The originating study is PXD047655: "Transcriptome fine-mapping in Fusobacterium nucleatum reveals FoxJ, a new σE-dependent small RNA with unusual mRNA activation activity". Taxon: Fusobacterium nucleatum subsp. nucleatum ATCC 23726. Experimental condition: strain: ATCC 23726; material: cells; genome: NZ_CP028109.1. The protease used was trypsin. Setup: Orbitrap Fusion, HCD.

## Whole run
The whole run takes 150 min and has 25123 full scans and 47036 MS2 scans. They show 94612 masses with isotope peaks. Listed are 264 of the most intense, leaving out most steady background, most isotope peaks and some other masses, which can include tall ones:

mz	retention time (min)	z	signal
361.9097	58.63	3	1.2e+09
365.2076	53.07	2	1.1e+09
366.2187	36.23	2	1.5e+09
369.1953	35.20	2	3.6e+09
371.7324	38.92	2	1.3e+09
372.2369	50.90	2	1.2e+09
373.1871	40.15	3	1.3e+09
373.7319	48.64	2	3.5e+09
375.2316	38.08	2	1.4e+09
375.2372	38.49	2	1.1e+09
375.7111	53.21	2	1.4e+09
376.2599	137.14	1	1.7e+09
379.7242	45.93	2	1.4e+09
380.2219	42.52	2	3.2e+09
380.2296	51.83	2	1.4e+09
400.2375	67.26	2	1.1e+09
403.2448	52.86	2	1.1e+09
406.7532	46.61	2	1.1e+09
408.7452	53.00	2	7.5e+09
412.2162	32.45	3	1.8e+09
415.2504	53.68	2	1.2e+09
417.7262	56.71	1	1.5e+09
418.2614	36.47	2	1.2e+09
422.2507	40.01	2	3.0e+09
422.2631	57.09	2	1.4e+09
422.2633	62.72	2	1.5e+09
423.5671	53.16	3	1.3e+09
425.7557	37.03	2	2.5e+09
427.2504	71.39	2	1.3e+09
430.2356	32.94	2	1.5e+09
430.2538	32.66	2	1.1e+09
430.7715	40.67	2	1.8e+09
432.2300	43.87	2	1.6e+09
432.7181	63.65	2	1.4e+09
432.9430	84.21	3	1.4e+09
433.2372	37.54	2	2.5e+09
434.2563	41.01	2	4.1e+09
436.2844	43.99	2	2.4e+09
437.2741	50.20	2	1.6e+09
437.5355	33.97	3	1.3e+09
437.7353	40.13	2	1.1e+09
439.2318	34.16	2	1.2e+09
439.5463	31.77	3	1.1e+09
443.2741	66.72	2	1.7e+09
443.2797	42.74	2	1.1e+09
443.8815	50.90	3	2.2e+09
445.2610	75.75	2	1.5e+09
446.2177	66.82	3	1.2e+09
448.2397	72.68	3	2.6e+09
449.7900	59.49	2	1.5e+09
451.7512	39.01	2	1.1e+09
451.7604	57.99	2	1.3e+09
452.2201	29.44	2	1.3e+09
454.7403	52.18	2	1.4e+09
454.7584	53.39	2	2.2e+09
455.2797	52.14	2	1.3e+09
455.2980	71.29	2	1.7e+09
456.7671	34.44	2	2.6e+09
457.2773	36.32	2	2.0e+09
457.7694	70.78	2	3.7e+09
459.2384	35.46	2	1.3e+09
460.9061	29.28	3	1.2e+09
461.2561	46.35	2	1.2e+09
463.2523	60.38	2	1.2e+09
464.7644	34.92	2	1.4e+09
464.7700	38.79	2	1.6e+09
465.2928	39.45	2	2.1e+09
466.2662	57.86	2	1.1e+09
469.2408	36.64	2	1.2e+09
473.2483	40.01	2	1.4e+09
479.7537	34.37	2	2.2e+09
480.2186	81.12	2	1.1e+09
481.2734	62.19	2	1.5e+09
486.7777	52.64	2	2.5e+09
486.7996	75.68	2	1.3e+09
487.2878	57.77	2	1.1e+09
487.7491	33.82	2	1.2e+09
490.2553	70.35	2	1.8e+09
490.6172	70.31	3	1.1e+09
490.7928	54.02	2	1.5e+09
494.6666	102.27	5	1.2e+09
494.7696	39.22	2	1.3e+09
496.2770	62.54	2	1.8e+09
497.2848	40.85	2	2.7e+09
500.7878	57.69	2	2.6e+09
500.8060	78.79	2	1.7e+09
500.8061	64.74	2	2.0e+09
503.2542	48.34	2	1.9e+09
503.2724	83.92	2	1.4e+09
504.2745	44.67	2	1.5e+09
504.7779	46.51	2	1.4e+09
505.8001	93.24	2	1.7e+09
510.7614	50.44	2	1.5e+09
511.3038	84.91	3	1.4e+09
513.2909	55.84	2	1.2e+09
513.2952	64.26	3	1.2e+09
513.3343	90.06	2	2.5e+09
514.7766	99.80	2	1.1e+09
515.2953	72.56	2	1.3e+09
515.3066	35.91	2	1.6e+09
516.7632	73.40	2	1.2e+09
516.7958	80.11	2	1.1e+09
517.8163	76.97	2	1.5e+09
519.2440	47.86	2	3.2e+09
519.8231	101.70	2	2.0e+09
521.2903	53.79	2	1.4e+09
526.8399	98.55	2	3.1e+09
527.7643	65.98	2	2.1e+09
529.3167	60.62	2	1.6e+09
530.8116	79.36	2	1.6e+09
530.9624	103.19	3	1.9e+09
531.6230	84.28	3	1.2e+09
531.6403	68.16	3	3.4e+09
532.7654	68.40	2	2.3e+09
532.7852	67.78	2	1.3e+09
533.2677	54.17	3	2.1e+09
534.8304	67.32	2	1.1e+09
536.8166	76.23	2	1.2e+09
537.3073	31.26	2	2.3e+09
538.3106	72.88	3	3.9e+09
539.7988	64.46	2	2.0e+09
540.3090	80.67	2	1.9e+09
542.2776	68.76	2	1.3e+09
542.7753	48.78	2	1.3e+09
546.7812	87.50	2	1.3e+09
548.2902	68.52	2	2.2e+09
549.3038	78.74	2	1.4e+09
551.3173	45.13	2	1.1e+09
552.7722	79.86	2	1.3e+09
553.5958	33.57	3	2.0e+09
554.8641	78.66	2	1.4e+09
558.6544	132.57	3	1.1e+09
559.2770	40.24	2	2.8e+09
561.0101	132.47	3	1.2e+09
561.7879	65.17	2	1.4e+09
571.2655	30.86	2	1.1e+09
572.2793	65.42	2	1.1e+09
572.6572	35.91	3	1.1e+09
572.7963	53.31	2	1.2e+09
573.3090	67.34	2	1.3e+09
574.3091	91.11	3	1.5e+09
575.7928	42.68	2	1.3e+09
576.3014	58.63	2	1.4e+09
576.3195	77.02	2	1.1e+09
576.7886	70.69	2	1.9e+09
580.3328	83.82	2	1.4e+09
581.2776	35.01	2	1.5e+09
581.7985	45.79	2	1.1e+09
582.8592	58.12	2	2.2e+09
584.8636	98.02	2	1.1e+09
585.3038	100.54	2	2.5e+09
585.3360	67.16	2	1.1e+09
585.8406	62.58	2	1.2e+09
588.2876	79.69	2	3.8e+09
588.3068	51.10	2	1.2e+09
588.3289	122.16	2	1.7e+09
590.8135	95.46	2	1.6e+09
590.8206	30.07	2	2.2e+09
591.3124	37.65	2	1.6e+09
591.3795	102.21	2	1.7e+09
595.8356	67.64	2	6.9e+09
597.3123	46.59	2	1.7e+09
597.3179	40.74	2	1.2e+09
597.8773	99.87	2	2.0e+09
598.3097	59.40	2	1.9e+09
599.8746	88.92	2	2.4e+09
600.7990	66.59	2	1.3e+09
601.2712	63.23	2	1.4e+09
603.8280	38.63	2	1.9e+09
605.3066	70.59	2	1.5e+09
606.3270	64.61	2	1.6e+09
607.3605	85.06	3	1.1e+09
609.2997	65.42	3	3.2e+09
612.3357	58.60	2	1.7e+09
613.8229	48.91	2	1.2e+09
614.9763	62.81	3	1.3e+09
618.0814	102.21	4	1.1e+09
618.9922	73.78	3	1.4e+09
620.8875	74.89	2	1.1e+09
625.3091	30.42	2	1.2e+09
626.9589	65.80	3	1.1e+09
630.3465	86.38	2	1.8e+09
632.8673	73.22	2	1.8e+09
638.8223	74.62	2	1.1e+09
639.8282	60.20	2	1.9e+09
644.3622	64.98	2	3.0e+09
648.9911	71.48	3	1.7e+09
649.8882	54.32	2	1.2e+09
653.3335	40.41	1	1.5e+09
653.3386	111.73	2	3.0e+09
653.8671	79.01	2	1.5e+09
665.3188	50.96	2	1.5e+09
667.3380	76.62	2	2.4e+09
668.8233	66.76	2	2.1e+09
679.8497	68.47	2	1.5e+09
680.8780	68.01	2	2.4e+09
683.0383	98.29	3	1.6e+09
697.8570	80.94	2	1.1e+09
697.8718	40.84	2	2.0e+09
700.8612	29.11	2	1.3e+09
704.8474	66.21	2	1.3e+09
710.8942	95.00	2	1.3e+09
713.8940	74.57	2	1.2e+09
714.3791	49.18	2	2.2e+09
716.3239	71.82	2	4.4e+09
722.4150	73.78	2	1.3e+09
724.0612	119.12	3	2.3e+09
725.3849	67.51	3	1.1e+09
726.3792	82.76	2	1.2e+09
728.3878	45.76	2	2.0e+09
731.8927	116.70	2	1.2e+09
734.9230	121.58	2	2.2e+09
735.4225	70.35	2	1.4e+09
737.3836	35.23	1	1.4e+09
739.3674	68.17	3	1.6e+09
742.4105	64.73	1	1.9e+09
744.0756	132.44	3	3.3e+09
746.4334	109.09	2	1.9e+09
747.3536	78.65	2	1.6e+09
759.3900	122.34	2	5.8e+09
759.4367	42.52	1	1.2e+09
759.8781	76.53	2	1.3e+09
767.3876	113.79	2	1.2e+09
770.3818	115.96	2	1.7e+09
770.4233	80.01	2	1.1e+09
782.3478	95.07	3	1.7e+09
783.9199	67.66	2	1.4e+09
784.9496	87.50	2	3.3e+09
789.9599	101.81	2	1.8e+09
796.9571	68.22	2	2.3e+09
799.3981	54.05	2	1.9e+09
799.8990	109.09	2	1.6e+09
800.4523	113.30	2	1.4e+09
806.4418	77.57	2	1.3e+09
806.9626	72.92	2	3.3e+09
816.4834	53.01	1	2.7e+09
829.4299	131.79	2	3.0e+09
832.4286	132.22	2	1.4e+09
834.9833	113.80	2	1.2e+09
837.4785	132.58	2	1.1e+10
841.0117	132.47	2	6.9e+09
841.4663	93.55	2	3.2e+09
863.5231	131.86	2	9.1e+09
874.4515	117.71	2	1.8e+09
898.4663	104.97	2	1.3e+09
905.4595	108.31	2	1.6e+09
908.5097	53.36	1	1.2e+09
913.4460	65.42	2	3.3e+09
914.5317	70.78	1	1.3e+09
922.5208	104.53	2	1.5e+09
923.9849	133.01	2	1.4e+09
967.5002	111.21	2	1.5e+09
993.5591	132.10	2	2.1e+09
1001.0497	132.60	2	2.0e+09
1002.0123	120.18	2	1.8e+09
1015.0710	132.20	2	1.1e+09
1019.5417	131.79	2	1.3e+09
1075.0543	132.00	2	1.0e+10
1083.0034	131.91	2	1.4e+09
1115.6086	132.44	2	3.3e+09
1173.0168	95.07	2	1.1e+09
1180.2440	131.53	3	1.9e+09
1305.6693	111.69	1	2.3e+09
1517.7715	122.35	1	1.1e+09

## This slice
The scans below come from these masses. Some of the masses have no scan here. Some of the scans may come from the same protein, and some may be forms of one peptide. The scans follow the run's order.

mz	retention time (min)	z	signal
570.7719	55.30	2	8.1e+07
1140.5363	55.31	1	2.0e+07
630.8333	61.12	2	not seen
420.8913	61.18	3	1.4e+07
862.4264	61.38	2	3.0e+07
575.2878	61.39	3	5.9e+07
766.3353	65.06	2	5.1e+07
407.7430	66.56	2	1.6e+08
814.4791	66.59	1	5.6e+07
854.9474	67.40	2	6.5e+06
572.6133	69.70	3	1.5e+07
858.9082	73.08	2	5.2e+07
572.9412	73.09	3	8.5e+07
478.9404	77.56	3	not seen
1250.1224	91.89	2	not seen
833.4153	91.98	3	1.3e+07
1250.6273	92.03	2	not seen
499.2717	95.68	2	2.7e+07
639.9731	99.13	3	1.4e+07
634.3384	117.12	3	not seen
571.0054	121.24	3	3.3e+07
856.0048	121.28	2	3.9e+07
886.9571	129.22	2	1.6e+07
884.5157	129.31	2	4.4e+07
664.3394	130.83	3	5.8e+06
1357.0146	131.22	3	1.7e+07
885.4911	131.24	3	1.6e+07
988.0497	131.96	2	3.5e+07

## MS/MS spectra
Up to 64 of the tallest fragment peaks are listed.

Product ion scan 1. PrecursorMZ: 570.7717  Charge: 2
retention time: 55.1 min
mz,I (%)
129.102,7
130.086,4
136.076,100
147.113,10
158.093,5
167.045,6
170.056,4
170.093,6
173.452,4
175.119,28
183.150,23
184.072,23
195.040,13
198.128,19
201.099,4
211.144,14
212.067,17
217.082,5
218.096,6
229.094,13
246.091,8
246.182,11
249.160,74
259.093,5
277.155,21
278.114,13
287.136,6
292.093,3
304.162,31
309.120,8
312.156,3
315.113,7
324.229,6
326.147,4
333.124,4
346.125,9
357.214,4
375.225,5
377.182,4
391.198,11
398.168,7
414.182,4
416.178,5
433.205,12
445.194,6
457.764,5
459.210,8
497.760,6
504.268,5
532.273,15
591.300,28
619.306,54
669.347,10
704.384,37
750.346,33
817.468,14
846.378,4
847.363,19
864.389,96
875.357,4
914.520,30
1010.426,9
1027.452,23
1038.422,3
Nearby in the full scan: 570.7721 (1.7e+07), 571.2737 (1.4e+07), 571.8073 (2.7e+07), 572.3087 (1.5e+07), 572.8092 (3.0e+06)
Top candidate: LYNMSVEER
ID confidence: high
Ion assignments: 136.076 (imm(Y)), 158.093 (y1-NH3), 175.119 (y1), 218.096 (int. NM-CO), 246.091 (int. NM), 249.160 (a2), 259.093 (int. EE), 277.155 (b2), 278.114 (int. YN), 287.136 (y2-NH3), 304.162 (y2), 315.113 (int. NMS-H2O), 333.124 (int. NMS), 391.198 (b3), 416.178 (y3-NH3), 433.205 (y3), 445.194 (int. SVEE), 532.273 (y4), 619.306 (y5), 750.346 (y6), 846.378 (y7-H2O), 847.363 (y7-NH3), 864.389 (y7), 1010.426 (y8-NH3), 1027.452 (y8)

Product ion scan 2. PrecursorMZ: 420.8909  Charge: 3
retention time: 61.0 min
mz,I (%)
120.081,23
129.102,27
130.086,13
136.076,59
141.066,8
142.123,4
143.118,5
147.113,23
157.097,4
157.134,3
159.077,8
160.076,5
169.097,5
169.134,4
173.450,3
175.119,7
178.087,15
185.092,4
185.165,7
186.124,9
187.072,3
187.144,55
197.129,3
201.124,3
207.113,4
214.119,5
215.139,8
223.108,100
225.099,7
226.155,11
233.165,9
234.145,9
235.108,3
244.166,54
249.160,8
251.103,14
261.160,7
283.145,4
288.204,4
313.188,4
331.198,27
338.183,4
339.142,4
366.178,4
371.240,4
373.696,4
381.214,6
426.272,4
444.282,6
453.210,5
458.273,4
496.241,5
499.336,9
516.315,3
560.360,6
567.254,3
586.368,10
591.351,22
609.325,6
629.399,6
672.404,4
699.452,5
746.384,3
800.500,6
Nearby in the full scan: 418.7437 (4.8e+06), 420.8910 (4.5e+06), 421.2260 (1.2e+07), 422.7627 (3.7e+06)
Top candidate: TLVNSHLDFSK
ID confidence: high
Ion assignments: 120.081 (imm(F)), 129.102 (y1-H2O), 130.086 (y1-NH3), 147.113 (y1), 187.144 (a2), 197.129 (b2-H2O), 215.139 (b2), 234.145 (y2), 338.183 (int. SHL), 339.142 (int. NSH), 366.178 (int. HLD), 373.696 (y6++), 381.214 (y3), 453.210 (int. SHLD), 496.241 (y4), 609.325 (y5), 746.384 (y6)
Probably mixed in: GEYLTLSPVRK, 3+, precursor 421.57. Ions: 187.072 (b2), 499.336 (y4), 586.368 (y5), 699.452 (y6), 800.500 (y7)

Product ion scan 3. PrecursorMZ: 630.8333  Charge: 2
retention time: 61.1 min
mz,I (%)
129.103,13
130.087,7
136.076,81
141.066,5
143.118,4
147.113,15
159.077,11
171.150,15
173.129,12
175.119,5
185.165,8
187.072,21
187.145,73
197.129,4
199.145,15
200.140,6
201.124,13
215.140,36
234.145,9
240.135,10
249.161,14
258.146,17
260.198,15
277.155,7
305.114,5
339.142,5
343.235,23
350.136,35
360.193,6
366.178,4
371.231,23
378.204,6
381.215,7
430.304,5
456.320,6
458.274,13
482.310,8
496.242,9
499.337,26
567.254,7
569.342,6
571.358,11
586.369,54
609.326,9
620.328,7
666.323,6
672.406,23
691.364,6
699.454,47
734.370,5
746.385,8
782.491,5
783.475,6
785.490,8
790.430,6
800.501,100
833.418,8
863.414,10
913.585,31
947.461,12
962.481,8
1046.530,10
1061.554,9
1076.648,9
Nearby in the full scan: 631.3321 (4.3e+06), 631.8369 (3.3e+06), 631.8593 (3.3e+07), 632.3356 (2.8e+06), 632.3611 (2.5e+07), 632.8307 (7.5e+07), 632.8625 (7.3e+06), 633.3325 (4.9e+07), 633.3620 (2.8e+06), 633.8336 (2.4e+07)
Same neutral mass as scan 2, at another charge and at about the same time. Shared peaks include scan 2's b2, y1, y2, y3, y4, y5 and y6.
Top candidate: TLVNSHLDFSK
ID confidence: high
Ion assignments: 129.103 (y1-H2O), 130.087 (y1-NH3), 147.113 (y1), 187.145 (a2), 197.129 (b2-H2O), 215.140 (b2), 234.145 (y2), 339.142 (int. NSH), 350.136 (int. DFS), 366.178 (int. HLD), 381.215 (y3), 496.242 (y4), 609.326 (y5), 746.385 (y6), 833.418 (y7), 947.461 (y8), 1046.530 (y9)

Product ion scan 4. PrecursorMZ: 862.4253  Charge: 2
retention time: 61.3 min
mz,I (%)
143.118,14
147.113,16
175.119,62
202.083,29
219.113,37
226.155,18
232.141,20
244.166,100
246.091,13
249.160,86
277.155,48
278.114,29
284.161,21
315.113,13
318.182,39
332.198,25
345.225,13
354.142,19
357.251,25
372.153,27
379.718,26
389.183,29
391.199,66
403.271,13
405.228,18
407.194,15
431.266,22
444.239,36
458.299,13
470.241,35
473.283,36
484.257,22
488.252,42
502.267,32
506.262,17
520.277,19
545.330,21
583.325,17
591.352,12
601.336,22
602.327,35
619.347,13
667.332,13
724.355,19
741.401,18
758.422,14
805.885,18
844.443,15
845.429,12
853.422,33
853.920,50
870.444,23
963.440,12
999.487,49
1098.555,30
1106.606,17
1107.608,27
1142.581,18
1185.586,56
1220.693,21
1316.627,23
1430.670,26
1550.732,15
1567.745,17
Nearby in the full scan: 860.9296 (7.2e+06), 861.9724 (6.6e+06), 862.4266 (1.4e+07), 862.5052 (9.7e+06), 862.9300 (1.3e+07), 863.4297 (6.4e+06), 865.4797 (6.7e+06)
Against scan 1, this peptide measures about 583.31 Da heavier. Recurring here: that scan's b2, b3 and y1.
Top candidate: LYNMSVEEREQLGR
ID confidence: high
Ion assignments: 175.119 (y1), 232.141 (y2), 246.091 (int. NM), 249.160 (a2), 277.155 (b2), 278.114 (int. YN), 345.225 (y3), 391.199 (b3), 444.239 (y7++), 473.283 (y4), 602.327 (y5), 667.332 (y11++), 724.355 (y12++), 741.401 (y6-NH3), 758.422 (y6), 805.885 (y13++), 853.422 (parent-H2O++), 853.920 (parent-NH3++), 870.444 (y7-NH3), 999.487 (y8-NH3), 1098.555 (y9-NH3), 1185.586 (y10-NH3), 1316.627 (y11-NH3), 1430.670 (y12-NH3)

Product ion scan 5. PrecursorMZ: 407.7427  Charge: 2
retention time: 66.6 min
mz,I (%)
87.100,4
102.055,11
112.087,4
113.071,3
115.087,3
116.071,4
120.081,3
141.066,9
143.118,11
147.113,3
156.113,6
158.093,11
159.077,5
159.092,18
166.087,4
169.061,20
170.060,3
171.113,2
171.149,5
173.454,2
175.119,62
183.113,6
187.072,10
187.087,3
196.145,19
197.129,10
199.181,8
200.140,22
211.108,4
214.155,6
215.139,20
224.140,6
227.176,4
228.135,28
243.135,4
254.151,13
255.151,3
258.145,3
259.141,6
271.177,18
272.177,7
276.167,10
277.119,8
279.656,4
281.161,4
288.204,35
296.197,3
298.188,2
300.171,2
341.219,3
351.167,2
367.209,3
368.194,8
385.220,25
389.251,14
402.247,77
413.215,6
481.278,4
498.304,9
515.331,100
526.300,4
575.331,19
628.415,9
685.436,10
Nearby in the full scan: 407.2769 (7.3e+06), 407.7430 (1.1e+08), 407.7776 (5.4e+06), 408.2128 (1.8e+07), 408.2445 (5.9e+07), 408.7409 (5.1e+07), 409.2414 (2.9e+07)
Top candidate: EGILNIR
ID confidence: high
Ion assignments: 102.055 (a1), 112.087 (imm(R-NH3)), 143.118 (int. GI-CO), 158.093 (y1-NH3), 159.077 (a2), 169.061 (b2-H2O), 171.113 (int. GI), 175.119 (y1), 187.072 (b2), 199.181 (int. IL-CO), 200.140 (int. LN-CO), 227.176 (int. IL), 228.135 (int. LN), 271.177 (y2-NH3), 288.204 (y2), 341.219 (int. ILN), 385.220 (y3-NH3), 402.247 (y3), 498.304 (y4-NH3), 515.331 (y4), 628.415 (y5), 685.436 (y6)

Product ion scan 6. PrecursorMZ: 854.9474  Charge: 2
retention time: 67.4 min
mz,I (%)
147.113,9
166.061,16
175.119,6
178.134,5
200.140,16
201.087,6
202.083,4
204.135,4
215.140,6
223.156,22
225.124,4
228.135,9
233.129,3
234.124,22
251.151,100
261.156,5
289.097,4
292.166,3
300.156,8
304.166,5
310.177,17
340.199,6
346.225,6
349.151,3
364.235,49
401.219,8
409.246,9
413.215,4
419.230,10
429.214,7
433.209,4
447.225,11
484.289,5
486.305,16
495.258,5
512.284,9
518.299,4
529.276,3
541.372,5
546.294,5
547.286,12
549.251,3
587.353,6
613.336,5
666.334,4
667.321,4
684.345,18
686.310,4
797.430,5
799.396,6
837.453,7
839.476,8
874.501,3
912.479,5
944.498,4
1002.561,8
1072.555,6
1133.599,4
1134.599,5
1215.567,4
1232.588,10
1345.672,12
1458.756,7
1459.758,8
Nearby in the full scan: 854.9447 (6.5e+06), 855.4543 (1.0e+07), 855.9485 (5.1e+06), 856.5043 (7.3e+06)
Top candidate: LHIIC[Carbamidomethyl]GAFLHGTQNK
ID confidence: fairly high
Ion assignments: 147.113 (y1), 223.156 (a2), 251.151 (b2), 261.156 (y2), 289.097 (int. C[Carbamidomethyl]GA), 346.225 (b3-H2O), 364.235 (b3), 529.276 (y5-H2O), 547.286 (y5), 666.334 (y6-H2O), 667.321 (y6-NH3), 684.345 (y6), 797.430 (y7), 912.479 (b8), 944.498 (y8), 1072.555 (y10), 1215.567 (y11-NH3), 1232.588 (y11), 1345.672 (y12), 1458.756 (y13), 1459.758 (y13 13C)
Probably mixed in: NISNFMGASSITPNKK, 2+, precursor 854.94. Ions: 228.135 (b2), 429.214 (b4), 486.305 (y4), 587.353 (y5), 874.501 (y8), 1002.561 (y10), 1133.599 (y11)

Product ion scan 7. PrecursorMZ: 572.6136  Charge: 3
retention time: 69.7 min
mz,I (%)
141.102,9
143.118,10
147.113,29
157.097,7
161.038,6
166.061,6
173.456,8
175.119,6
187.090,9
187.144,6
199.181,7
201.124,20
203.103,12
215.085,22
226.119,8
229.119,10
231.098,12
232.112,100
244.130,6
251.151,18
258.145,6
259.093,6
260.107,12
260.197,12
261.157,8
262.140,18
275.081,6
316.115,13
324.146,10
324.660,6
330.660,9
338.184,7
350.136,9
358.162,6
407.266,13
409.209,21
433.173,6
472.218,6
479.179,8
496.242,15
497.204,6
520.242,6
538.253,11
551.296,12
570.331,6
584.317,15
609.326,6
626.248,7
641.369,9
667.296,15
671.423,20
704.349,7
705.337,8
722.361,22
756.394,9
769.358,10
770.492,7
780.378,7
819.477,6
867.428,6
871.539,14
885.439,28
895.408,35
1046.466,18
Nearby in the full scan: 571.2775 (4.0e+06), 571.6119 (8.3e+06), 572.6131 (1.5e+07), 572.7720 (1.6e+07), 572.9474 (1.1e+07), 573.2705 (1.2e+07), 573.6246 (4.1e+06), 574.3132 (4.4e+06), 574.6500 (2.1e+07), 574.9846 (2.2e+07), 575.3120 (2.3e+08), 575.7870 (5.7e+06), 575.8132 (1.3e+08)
Top candidate: LHSVNNGVDLEEFDK
ID confidence: high
Ion assignments: 147.113 (y1), 244.130 (y2-H2O), 251.151 (b2), 262.140 (y2), 324.660 (b6-NH3++), 338.184 (b3), 358.162 (int. DLE), 409.209 (y3), 520.242 (y4-H2O), 538.253 (y4), 551.296 (b5), 667.296 (y5), 704.349 (b7-H2O), 705.337 (b7-NH3), 722.361 (b7), 780.378 (y6), 895.408 (y7)

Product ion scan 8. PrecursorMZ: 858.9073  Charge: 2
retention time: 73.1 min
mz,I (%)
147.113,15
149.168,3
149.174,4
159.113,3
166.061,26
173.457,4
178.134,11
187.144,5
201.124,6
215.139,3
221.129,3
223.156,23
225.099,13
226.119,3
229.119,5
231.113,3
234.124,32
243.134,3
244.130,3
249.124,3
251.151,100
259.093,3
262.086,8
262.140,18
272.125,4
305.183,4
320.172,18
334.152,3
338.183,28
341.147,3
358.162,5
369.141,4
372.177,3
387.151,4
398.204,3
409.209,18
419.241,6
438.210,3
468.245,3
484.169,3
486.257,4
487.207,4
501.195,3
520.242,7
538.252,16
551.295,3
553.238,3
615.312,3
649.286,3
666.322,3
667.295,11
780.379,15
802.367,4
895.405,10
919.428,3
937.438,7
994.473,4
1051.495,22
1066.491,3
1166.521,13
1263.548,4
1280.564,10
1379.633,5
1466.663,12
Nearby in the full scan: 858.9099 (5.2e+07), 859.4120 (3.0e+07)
Compared with scan 7, the neutral mass is about 0.98 Da heavier. Recurring here: scan 7's b5, y1, y2, y3, y4, y5, y6 and y7.
Top candidate: LHSVNN[Deamidated]GVDLEEFDK
ID confidence: high
Ion assignments: 147.113 (y1), 201.124 (int. DL-CO), 215.139 (int. LE-CO), 223.156 (a2), 225.099 (int. HS), 229.119 (int. DL), 243.134 (int. LE), 244.130 (y2-H2O), 251.151 (b2), 259.093 (int. EE), 262.140 (y2), 272.125 (int. N[Deamidated]GV), 320.172 (b3-H2O), 338.183 (b3), 358.162 (int. DLE), 372.177 (int. LEE), 387.151 (int. N[Deamidated]GVD), 409.209 (y3), 419.241 (b4-H2O), 438.210 (int. HSVN), 487.207 (int. DLEE), 520.242 (y4-H2O), 538.252 (y4), 551.295 (b5), 666.322 (b6), 667.295 (y5), 780.379 (y6), 802.367 (y14++), 895.405 (y7), 919.428 (b9-H2O), 937.438 (b9), 994.473 (y8), 1051.495 (y9), 1166.521 (y10), 1263.548 (y11-NH3), 1280.564 (y11), 1379.633 (y12), 1466.663 (y13)

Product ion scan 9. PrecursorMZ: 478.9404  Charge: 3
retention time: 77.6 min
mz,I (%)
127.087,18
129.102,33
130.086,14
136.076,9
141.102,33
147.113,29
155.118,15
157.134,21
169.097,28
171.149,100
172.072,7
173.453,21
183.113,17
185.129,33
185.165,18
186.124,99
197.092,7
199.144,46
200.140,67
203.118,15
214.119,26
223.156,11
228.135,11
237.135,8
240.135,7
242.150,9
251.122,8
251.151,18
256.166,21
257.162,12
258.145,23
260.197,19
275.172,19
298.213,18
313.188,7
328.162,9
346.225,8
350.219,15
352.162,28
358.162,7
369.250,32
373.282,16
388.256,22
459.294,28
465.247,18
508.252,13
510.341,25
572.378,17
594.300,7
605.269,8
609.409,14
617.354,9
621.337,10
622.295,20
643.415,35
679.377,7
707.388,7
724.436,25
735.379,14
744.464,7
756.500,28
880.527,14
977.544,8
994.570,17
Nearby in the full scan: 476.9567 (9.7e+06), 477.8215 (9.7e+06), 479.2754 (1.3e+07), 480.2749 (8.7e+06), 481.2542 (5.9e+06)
Top candidate: NVNINGVDVHILK
ID confidence: high
Ion assignments: 129.102 (y1-H2O), 130.086 (y1-NH3), 147.113 (y1), 186.124 (a2), 197.092 (b2-NH3), 214.119 (b2), 260.197 (y2), 328.162 (b3), 350.219 (int. VHI), 352.162 (int. DVH), 373.282 (y3), 465.247 (int. DVHI), 510.341 (y4), 594.300 (b6-H2O), 609.409 (y5), 724.436 (y6), 880.527 (y8), 977.544 (y9-NH3), 994.570 (y9)
Probably mixed in: VVIAIALQK, 2+, precursor 477.82. Ions: 199.144 (b2), 275.172 (y2), 388.256 (y3), 459.294 (y4), 572.378 (y5), 643.415 (y6), 756.500 (y7)

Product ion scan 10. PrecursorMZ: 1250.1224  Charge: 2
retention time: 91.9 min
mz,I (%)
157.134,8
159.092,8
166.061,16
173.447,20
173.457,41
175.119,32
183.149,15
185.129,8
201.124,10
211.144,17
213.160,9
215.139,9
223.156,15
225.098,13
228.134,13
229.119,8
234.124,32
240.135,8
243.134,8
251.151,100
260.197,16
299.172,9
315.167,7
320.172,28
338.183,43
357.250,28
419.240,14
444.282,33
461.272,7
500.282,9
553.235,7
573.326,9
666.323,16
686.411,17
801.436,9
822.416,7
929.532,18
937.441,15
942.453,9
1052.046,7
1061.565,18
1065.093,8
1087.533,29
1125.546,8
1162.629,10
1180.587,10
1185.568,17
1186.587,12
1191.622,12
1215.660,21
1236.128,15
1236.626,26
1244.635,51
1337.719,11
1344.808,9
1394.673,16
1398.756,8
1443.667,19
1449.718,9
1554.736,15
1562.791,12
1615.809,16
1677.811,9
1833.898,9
Against scan 8, the neutral mass is about 782.43 Da heavier. Shared peaks include scan 8's b2, b3, b6 and b9. Moved by the same mass: scan 8's y1 to 929.532 (y8 here), y3 to 1191.622 (y10 here), y5 to 1449.718 (y12 here), y6 to 1562.791 (y13 here), y7 to 1677.811 (y14 here).
Top candidate: LHSVNN[Deamidated]GVDLEEFDKDIESPIK
ID confidence: fairly high
Ion assignments: 223.156 (a2), 251.151 (b2), 260.197 (y2), 320.172 (b3-H2O), 338.183 (b3), 357.250 (y3), 419.240 (b4-H2O), 444.282 (y4), 573.326 (y5), 666.323 (b6), 686.411 (y6), 801.436 (y7), 822.416 (b8), 929.532 (y8), 937.441 (b9), 1191.622 (y10), 1449.718 (y12), 1562.791 (y13), 1677.811 (y14), 1833.898 (y16)

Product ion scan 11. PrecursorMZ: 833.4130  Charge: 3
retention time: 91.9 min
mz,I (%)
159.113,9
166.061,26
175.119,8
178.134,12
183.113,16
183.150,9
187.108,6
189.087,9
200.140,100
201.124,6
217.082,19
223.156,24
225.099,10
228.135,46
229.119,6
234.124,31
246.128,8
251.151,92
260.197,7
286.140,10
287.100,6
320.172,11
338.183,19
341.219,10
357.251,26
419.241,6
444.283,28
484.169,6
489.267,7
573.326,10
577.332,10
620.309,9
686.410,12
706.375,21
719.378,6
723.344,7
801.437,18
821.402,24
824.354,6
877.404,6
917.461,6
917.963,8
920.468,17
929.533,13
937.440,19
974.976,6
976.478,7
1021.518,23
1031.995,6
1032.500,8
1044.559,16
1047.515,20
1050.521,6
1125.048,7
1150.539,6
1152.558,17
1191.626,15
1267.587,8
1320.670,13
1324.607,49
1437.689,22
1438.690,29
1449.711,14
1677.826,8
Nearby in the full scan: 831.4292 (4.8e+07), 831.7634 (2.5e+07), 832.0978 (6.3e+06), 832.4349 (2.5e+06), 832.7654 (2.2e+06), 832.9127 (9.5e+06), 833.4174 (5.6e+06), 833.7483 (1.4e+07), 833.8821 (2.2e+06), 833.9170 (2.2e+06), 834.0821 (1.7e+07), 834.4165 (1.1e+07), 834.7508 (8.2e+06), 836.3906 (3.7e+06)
Relative to scan 10, this peptide measures about 1.01 Da lighter. Shared peaks include scan 10's y4, y5, y6, y7, y8, y10, y12 and y14.
Top candidate: LHSVNNGVDLEEFDKDIESPIK
ID confidence: fairly high
Ion assignments: 223.156 (a2), 251.151 (b2), 260.197 (y2), 320.172 (b3-H2O), 338.183 (b3), 357.251 (y3), 419.241 (b4-H2O), 444.283 (y4), 573.326 (y5), 686.410 (y6), 801.437 (y7), 917.461 (y16++), 917.963 (y16++ 13C), 929.533 (y8), 1044.559 (y9), 1191.626 (y10), 1320.670 (y11), 1449.711 (y12), 1677.826 (y14)
Probably mixed in: NIIGDMTVDETLTSR, 2+, precursor 832.92. Ions: 175.119 (y1), 228.135 (b2), 341.219 (b3), 577.332 (y5), 706.375 (y6), 821.402 (y7), 920.468 (y8), 1021.518 (y9), 1152.558 (y10), 1267.587 (y11), 1324.607 (y12), 1437.689 (y13)

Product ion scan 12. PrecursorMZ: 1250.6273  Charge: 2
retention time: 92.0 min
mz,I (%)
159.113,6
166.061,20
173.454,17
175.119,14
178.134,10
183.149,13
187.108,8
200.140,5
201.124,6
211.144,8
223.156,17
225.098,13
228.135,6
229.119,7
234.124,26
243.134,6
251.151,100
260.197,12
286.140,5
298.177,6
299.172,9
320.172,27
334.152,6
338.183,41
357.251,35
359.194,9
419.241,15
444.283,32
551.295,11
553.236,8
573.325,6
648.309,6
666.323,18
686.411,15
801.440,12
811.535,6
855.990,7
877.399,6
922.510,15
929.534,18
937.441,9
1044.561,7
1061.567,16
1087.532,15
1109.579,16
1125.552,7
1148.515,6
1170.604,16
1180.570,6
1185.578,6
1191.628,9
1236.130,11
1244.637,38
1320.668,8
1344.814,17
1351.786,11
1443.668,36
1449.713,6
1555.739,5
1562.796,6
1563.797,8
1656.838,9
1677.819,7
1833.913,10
Top candidate: LHSVNN[Deamidated]GVDLEEFDKDIESPIK at M+1
ID confidence: fairly high
Ion assignments: 159.113 (int. SV-CO), 183.149 (int. PI-CO), 187.108 (int. SV), 201.124 (int. DL-CO), 211.144 (int. PI), 223.156 (a2), 225.098 (int. HS), 229.119 (int. DL), 243.134 (int. LE), 251.151 (b2), 260.197 (y2), 298.177 (int. SPI), 320.172 (b3-H2O), 338.183 (b3), 357.251 (y3), 419.241 (b4-H2O), 444.283 (y4), 551.295 (b5), 573.325 (y5), 648.309 (b6-H2O), 666.323 (b6), 686.411 (y6), 801.440 (y7), 929.534 (y8), 937.441 (b9), 1044.561 (y9), 1191.628 (y10), 1320.668 (y11), 1449.713 (y12), 1562.796 (y13), 1563.797 (y13 13C), 1677.819 (y14), 1833.913 (y16)

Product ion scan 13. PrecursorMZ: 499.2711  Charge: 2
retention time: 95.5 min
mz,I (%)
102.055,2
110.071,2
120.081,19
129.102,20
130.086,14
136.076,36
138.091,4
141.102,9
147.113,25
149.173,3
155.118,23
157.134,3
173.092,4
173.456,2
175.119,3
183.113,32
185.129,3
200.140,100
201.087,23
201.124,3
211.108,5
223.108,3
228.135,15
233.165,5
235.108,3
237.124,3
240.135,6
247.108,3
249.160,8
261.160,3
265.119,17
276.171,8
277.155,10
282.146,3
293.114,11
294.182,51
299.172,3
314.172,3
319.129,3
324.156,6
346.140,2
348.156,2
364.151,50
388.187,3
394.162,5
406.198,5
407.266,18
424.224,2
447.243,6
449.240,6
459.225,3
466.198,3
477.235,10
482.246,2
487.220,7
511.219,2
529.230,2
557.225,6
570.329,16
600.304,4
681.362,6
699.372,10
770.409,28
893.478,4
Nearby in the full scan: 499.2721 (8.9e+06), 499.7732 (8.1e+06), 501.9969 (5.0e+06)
Top candidate: NLAEYLFK
ID confidence: high
Ion assignments: 102.055 (imm(E)), 120.081 (imm(F)), 129.102 (y1-H2O), 130.086 (y1-NH3), 136.076 (imm(Y)), 147.113 (y1), 157.134 (int. LA-CO), 173.092 (int. AE-CO), 185.129 (int. LA), 200.140 (a2), 201.087 (int. AE), 211.108 (b2-NH3), 228.135 (b2), 233.165 (int. LF-CO), 261.160 (int. LF), 265.119 (int. EY-CO), 276.171 (y2-H2O), 277.155 (y2-NH3), 282.146 (b3-NH3), 293.114 (int. EY), 294.182 (y2), 299.172 (b3), 314.172 (int. LAE), 346.140 (int. AEY-H2O), 364.151 (int. AEY), 388.187 (int. EYL-H2O), 406.198 (int. EYL), 407.266 (y3), 424.224 (int. YLF), 477.235 (int. LAEY), 570.329 (y4), 681.362 (y5-H2O), 699.372 (y5), 770.409 (y6)

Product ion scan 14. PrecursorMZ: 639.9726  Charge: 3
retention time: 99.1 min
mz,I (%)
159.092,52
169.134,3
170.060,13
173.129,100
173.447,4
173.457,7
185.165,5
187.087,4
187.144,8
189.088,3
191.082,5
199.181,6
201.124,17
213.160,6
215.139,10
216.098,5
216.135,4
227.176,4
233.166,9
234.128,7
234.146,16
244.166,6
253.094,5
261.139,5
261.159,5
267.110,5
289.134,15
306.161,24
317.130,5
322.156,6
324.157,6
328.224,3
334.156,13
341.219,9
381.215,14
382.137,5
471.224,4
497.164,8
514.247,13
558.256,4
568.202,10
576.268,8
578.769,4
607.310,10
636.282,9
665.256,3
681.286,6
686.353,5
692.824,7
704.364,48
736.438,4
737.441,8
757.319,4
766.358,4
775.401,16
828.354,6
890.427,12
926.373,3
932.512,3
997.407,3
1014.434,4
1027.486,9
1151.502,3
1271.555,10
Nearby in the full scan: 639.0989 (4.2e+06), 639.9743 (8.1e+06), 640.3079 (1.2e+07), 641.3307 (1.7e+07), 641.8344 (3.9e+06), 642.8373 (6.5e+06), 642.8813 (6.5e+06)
Top candidate: SIWFIN[Deamidated]EHDAPPEFSK
ID confidence: high
Ion assignments: 159.092 (imm(W)), 173.129 (a2), 201.124 (b2), 216.135 (y2-H2O), 233.166 (int. FI-CO), 234.146 (y2), 253.094 (int. HD), 261.159 (int. FI), 267.110 (int. EH), 306.161 (int. WF-CO), 324.157 (int. PPE), 334.156 (int. WF), 381.215 (y3), 382.137 (int. N[Deamidated]EH), 471.224 (int. PPEF), 497.164 (int. N[Deamidated]EHD), 514.247 (y9++), 558.256 (int. PPEFS), 578.769 (y10++), 607.310 (y5), 636.282 (y11++), 686.353 (y6-H2O), 692.824 (y12++), 704.364 (y6), 766.358 (y13++), 775.401 (y7), 890.427 (y8), 1027.486 (y9), 1271.555 (y11)

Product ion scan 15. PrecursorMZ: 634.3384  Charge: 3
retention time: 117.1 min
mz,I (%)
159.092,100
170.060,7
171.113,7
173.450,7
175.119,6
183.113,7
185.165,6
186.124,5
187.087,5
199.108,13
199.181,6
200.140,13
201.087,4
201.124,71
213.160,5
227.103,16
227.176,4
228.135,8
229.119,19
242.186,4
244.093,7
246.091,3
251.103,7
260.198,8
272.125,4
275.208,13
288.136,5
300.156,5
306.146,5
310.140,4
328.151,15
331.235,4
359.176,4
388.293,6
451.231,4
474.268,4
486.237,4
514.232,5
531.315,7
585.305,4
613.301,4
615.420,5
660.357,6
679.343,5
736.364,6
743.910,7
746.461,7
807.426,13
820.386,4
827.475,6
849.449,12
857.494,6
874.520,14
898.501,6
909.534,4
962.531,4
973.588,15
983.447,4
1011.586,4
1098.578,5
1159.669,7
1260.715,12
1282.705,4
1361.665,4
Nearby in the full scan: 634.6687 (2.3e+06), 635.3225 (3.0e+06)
Top candidate: DLWPETWVQMNIIKK
ID confidence: high
Ion assignments: 159.092 (imm(W)), 199.108 (int. PE-CO), 199.181 (int. II-CO), 200.140 (int. VQ-CO), 201.124 (a2), 227.103 (int. PE), 227.176 (int. II), 228.135 (int. VQ), 229.119 (b2), 242.186 (int. IK), 246.091 (int. MN), 275.208 (y2), 288.136 (int. TW), 310.140 (int. PET-H2O), 328.151 (int. PET), 359.176 (int. VQM), 388.293 (y3), 514.232 (int. WPET), 613.301 (int. PETWV), 615.420 (y5), 743.910 (y12++), 746.461 (y6), 857.494 (y7-NH3), 874.520 (y7), 973.588 (y8), 1159.669 (y9), 1260.715 (y10)

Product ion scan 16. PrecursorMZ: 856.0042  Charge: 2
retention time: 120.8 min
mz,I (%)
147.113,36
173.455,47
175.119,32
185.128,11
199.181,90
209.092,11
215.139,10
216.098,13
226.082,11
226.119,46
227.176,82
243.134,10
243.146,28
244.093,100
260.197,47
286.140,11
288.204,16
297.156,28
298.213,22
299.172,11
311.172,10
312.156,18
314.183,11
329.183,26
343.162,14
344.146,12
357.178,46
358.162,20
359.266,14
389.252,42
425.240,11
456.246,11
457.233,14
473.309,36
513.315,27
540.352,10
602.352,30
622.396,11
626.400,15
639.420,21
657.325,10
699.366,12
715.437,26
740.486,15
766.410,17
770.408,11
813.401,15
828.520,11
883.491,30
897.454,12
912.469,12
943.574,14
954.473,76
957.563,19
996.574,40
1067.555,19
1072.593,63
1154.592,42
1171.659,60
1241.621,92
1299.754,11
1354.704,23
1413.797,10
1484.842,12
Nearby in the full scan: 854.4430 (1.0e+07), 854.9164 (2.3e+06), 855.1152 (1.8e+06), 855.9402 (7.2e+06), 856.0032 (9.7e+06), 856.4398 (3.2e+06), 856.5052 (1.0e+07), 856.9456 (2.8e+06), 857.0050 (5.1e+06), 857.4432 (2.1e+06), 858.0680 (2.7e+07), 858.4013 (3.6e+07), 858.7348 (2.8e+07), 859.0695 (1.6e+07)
Top candidate: ILANKVDEIIENVLK
ID confidence: high
Ion assignments: 147.113 (y1), 199.181 (a2), 227.176 (b2), 260.197 (y2), 298.213 (b3), 299.172 (int. LAN), 314.183 (int. ANK), 343.162 (int. ENV), 344.146 (int. VDE), 357.178 (int. IEN), 358.162 (int. DEI), 359.266 (y3), 456.246 (int. IENV), 457.233 (int. VDEI), 473.309 (y4), 540.352 (b5), 602.352 (y5), 622.396 (b6-NH3), 639.420 (b6), 715.437 (y6), 828.520 (y7), 883.491 (b8), 957.563 (y8), 996.574 (b9), 1072.593 (y9), 1171.659 (y10), 1299.754 (y11), 1413.797 (y12), 1484.842 (y13)

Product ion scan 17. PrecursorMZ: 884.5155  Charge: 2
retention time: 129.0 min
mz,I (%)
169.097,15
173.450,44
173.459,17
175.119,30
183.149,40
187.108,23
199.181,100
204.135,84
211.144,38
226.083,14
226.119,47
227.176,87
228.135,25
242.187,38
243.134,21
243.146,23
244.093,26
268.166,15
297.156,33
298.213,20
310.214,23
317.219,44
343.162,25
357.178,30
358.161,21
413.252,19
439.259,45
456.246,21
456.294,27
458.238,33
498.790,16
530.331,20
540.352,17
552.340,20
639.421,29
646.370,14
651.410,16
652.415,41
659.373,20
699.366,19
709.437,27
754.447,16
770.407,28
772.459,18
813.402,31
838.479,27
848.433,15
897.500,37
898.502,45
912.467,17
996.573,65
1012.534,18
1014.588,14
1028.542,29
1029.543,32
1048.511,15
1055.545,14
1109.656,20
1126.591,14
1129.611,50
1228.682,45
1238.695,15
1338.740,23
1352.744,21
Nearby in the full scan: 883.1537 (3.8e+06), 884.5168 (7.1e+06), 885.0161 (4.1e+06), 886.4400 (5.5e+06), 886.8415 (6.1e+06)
Relative to scan 16, this peptide measures about 57.02 Da heavier. The peaks in common include scan 16's b2, b3, b5, b6 and b9. Moved by the same mass: scan 16's y1 to 204.135 (y2 here), y2 to 317.219 (y3 here), y4 to 530.331 (y5 here), y5 to 659.373 (y6 here), y6 to 772.459 (y7 here).
Top candidate: ILANKVDEIIENVLKG
ID confidence: high
Ion assignments: 187.108 (y2-NH3), 199.181 (a2), 204.135 (y2), 226.083 (int. EN-H2O), 227.176 (b2), 242.187 (int. LK), 243.134 (int. EI), 243.146 (int. NK), 244.093 (int. EN), 298.213 (b3), 317.219 (y3), 343.162 (int. ENV), 357.178 (int. IEN), 358.161 (int. DEI), 413.252 (int. ANKV), 456.246 (int. IENV), 498.790 (b9++), 530.331 (y5), 540.352 (b5), 639.421 (b6), 659.373 (y6), 754.447 (b7), 772.459 (y7), 838.479 (b15-NH3++), 996.573 (b9), 1014.588 (y9), 1109.656 (b10), 1129.611 (y10), 1228.682 (y11), 1238.695 (b11), 1352.744 (b12)

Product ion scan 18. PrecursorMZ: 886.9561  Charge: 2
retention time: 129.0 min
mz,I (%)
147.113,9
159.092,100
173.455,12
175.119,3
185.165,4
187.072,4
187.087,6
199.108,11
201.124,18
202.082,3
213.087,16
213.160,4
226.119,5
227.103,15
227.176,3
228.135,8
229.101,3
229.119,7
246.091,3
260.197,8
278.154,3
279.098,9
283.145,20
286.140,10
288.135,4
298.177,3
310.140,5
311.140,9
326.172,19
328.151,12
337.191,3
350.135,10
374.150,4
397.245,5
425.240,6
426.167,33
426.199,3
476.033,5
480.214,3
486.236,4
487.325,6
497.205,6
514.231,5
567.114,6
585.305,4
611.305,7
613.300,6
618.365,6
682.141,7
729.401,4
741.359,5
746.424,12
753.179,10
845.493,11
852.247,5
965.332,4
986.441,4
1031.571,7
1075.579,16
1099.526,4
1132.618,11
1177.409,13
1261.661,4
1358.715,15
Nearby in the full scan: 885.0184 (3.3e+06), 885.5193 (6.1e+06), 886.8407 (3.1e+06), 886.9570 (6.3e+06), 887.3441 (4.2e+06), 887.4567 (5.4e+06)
Against scan 15, this peptide measures about 128.10 Da lighter. Recurring here: that scan's b2. Shifted by that mass: that scan's y2 to 147.113 (y1 here), y3 to 260.197 (y2 here), y5 to 487.325 (y4 here), y6 to 618.365 (y5 here), y7 to 746.424 (y6 here).
Top candidate: DLWPETWVQMNIIK
ID confidence: high
Ion assignments: 147.113 (y1), 159.092 (imm(W)), 201.124 (a2), 229.119 (b2), 260.197 (y2), 310.140 (int. PET-H2O), 328.151 (int. PET), 374.150 (int. QMN), 487.325 (y4), 514.231 (int. WPET), 613.300 (int. PETWV), 618.365 (y5), 729.401 (y6-NH3), 741.359 (int. PETWVQ), 746.424 (y6), 845.493 (y7), 1031.571 (y8), 1132.618 (y9), 1261.661 (y10), 1358.715 (y11)

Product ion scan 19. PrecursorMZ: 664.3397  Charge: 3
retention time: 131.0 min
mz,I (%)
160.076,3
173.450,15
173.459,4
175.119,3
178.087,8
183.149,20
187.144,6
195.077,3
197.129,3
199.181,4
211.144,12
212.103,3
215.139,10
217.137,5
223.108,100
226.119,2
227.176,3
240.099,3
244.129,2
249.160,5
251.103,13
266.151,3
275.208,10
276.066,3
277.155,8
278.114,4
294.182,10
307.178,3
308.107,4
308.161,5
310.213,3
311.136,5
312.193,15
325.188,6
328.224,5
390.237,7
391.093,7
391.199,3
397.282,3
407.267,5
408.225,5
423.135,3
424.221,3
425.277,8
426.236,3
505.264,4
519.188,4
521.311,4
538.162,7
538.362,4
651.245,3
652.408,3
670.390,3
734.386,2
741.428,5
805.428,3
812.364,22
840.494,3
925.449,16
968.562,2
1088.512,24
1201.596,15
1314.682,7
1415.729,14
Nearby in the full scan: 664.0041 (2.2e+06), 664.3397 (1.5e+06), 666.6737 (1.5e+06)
Top candidate: SYNPITLLYLFC[Carbamidomethyl]DDKK at M+1
ID confidence: high
Ion assignments: 183.149 (int. PI-CO), 187.144 (int. IT-CO), 197.129 (int. IT-H2O), 199.181 (int. LL-CO), 211.144 (int. PI), 212.103 (int. NP), 215.139 (int. IT), 223.108 (a2), 227.176 (int. LL), 244.129 (y4-H2O++), 249.160 (int. LY-CO), 251.103 (b2), 275.208 (y2), 276.066 (int. C[Carbamidomethyl]D), 277.155 (int. LY), 278.114 (int. YN), 294.182 (int. PIT-H2O), 308.107 (int. FC[Carbamidomethyl]), 310.213 (int. ITL-H2O), 312.193 (int. PIT), 325.188 (int. NPI), 328.224 (int. ITL), 390.237 (y3), 391.093 (int. C[Carbamidomethyl]DD), 423.135 (int. FC[Carbamidomethyl]D), 424.221 (int. YLF), 425.277 (int. PITL), 426.236 (int. NPIT), 505.264 (y4), 519.188 (int. C[Carbamidomethyl]DDK), 538.162 (int. FC[Carbamidomethyl]DD), 538.362 (int. PITLL), 812.364 (y6), 925.449 (y7), 1088.512 (y8), 1201.596 (y9), 1314.682 (y10), 1415.729 (y11)

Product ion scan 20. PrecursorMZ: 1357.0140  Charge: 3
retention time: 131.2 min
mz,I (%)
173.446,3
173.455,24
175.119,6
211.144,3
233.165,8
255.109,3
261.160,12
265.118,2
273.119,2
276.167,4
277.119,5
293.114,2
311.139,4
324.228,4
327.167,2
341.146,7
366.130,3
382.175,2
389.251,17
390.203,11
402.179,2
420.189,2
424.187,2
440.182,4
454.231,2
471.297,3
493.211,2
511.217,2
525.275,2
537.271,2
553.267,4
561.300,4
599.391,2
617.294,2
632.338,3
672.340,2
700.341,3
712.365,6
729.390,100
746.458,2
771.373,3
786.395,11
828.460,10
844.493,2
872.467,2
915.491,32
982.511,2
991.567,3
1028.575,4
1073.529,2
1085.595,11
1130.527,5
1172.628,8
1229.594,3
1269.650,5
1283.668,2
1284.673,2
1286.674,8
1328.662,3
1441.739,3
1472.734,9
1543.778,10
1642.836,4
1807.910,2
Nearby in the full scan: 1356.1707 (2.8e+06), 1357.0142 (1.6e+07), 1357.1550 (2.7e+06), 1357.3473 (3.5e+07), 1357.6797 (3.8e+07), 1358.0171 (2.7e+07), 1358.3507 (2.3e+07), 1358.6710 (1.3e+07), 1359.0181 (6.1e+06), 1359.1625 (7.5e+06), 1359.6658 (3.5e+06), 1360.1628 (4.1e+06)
Top candidate: LFEYFASSKPILFFGNTVSDYVADANSGISVPAGDITR
ID confidence: high
Ion assignments: 175.119 (y1), 211.144 (int. PI), 233.165 (a2), 255.109 (int. GNT-H2O), 261.160 (b2), 265.118 (int. EY-CO), 273.119 (int. GNT), 276.167 (y2), 277.119 (int. FE), 293.114 (int. EY), 311.139 (int. YF), 324.228 (int. PIL), 341.146 (int. PAGD), 366.130 (int. SDY), 382.175 (int. YFA), 389.251 (y3), 390.203 (b3), 420.189 (int. FGNT), 440.182 (int. FEY), 454.231 (int. PAGDI), 471.297 (int. PILF), 511.217 (int. EYFA), 525.275 (a4), 537.271 (b9++), 553.267 (b4), 561.300 (y5), 632.338 (y6), 672.340 (a5), 700.341 (b5), 712.365 (y7-NH3), 729.390 (y7), 771.373 (b6), 828.460 (y8), 915.491 (y9), 1028.575 (y10), 1073.529 (b9), 1085.595 (y11), 1172.628 (y12), 1269.650 (y13-NH3), 1283.668 (b11), 1284.673 (b11 13C), 1286.674 (y13), 1472.734 (y15), 1543.778 (y16), 1642.836 (y17)

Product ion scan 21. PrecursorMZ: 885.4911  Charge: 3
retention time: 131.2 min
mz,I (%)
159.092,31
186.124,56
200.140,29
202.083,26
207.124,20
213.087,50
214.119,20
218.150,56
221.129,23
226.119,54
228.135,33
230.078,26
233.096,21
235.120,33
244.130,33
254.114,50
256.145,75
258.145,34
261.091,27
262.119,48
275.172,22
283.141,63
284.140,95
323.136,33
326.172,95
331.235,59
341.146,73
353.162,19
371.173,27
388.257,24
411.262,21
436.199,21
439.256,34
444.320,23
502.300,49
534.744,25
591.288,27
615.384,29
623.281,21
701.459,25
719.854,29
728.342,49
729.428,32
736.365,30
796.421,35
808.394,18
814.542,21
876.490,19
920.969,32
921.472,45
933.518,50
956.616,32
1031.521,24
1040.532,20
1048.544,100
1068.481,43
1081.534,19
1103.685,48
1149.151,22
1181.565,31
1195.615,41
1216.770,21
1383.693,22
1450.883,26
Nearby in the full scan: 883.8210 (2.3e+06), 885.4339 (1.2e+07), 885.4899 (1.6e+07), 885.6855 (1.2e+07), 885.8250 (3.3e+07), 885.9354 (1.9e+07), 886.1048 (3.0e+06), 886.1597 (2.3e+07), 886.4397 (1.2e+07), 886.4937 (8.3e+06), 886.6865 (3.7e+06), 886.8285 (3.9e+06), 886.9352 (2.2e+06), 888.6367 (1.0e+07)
Top candidate: NDKPDLIYASSPHLFAALGSLILAK
ID confidence: high
Ion assignments: 200.140 (y2-H2O), 202.083 (a2), 218.150 (y2), 230.078 (b2), 258.145 (int. LGS), 326.172 (int. PDL), 331.235 (y3), 341.146 (b3-NH3), 439.256 (int. PDLI), 444.320 (y4), 701.459 (y7), 719.854 (b13++), 796.421 (b7), 814.542 (y8), 920.969 (b17++), 921.472 (b17++ 13C), 956.616 (y10), 1040.532 (b20-H2O++), 1103.685 (y11), 1149.151 (y22++), 1216.770 (y12), 1450.883 (y14)

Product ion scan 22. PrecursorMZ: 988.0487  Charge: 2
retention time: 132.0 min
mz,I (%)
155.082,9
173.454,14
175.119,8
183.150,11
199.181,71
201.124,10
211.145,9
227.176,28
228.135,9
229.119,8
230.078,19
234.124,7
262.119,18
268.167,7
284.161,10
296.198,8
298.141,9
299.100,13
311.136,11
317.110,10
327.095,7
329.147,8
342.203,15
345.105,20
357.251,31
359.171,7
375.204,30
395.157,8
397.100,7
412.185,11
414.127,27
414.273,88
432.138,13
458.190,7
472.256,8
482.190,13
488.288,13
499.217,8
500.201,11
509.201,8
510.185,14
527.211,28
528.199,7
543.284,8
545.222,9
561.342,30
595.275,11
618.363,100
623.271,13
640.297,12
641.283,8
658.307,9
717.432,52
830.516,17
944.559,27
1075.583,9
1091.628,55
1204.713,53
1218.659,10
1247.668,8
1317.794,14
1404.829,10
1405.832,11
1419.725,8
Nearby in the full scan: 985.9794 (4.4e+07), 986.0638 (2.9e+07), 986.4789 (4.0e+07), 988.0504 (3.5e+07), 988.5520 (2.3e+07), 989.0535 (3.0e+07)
Top candidate: LIDN[Deamidated]NSIIFNIVGFGPLK
ID confidence: medium
Alternatives: LIDNN[Deamidated]SIIFNIVGFGPLK, very low
Ion assignments (top candidate): 155.082 (int. GP), 183.150 (int. PL-CO), 199.181 (a2), 201.124 (int. SI), 211.145 (int. PL), 227.176 (b2), 228.135 (int. NI), 229.119 (int. ID), 230.078 (int. N[Deamidated]N), 234.124 (int. FN-CO), 262.119 (int. FN), 268.167 (int. GPL), 299.100 (int. N[Deamidated]NS-H2O), 317.110 (int. N[Deamidated]NS), 342.203 (b3), 345.105 (int. DN[Deamidated]N), 357.251 (y3), 359.171 (int. GFGP), 375.204 (int. IFN), 414.273 (y4), 432.138 (int. DN[Deamidated]NS), 458.190 (int. IDN[Deamidated]N), 488.288 (int. IIFN), 561.342 (y5), 618.363 (y6), 640.297 (b6-H2O), 641.283 (b6-NH3), 658.307 (b6), 717.432 (y7), 830.516 (y8), 944.559 (y9), 1091.628 (y10), 1204.713 (y11), 1317.794 (y12), 1404.829 (y13), 1405.832 (y13 13C)

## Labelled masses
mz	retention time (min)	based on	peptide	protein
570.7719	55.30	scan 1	LYNMSVEER	Glycosyltransferase, group 1 family protein (D5RFG7)
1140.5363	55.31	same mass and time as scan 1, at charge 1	LYNMSVEER	Glycosyltransferase, group 1 family protein (D5RFG7)
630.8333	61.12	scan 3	TLVNSHLDFSK	Uncharacterized protein (D5RCG6)
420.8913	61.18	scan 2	TLVNSHLDFSK	Uncharacterized protein (D5RCG6)
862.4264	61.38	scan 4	LYNMSVEEREQLGR	Glycosyltransferase, group 1 family protein (D5RFG7)
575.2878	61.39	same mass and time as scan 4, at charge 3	LYNMSVEEREQLGR	Glycosyltransferase, group 1 family protein (D5RFG7)
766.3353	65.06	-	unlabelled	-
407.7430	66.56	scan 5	EGILNIR	Glycosyltransferase, group 1 family protein (D5RFG7)
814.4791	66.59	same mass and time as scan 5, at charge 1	EGILNIR	Glycosyltransferase, group 1 family protein (D5RFG7)
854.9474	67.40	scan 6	LHIIC[Carbamidomethyl]GAFLHGTQNK	Glycosyltransferase, group 1 family protein (D5RFG7)
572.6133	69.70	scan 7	LHSVNNGVDLEEFDK	Glycosyltransferase, group 1 family protein (D5RFG7)
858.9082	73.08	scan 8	LHSVNN[Deamidated]GVDLEEFDK	Glycosyltransferase, group 1 family protein (D5RFG7)
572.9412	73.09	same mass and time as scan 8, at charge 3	LHSVNN[Deamidated]GVDLEEFDK	Glycosyltransferase, group 1 family protein (D5RFG7)
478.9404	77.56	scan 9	NVNINGVDVHILK	Glycosyltransferase, group 1 family protein (D5RFG7)
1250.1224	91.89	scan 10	LHSVNN[Deamidated]GVDLEEFDKDIESPIK	Glycosyltransferase, group 1 family protein (D5RFG7)
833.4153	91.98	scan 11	LHSVNNGVDLEEFDKDIESPIK	Glycosyltransferase, group 1 family protein (D5RFG7)
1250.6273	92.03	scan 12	LHSVNN[Deamidated]GVDLEEFDKDIESPIK at M+1	Glycosyltransferase, group 1 family protein (D5RFG7)
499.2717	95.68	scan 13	NLAEYLFK	Uncharacterized protein (D5RCG6)
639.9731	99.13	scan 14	SIWFIN[Deamidated]EHDAPPEFSK	Glycosyltransferase, group 1 family protein (D5RFG7)
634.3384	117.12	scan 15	DLWPETWVQMNIIKK	Glycosyltransferase, group 1 family protein (D5RFG7)
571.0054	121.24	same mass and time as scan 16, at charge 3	ILANKVDEIIENVLK	Glycosyltransferase, group 1 family protein (D5RFG7)
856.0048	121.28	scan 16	ILANKVDEIIENVLK	Glycosyltransferase, group 1 family protein (D5RFG7)
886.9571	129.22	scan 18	DLWPETWVQMNIIK	Glycosyltransferase, group 1 family protein (D5RFG7)
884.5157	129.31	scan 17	ILANKVDEIIENVLKG	Glycosyltransferase, group 1 family protein (D5RFG7)
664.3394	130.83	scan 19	SYNPITLLYLFC[Carbamidomethyl]DDKK at M+1	Uncharacterized protein (D5RCG6)
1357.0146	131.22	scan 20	LFEYFASSKPILFFGNTVSDYVADANSGISVPAGDITR	Glycosyltransferase, group 1 family protein (D5RFG7)
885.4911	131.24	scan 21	NDKPDLIYASSPHLFAALGSLILAK	Glycosyltransferase, group 1 family protein (D5RFG7)
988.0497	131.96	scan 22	LIDN[Deamidated]NSIIFNIVGFGPLK (site uncertain)	Glycosyltransferase, group 1 family protein (D5RFG7)

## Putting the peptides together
- Scans 1, 4, 5, 6, 7, 8, 9, 10, 11, 12, 14, 15, 16, 17, 18, 20, 21 and 22: 15 peptides of Glycosyltransferase, group 1 family protein (HMPREF0397_1952, D5RFG7). These scans cover residues 3-18, 37-51, 61-73, 102-126, 138-152, 194-215, 244-261, 271-277, 316-353, 361-374 and 388-403 of its 403 residues.
- Scans 2, 3, 13 and 19: 3 peptides of Uncharacterized protein (HMPREF0397_0901, D5RCG6). These scans cover residues 56-79 and 110-120 of its 257 residues.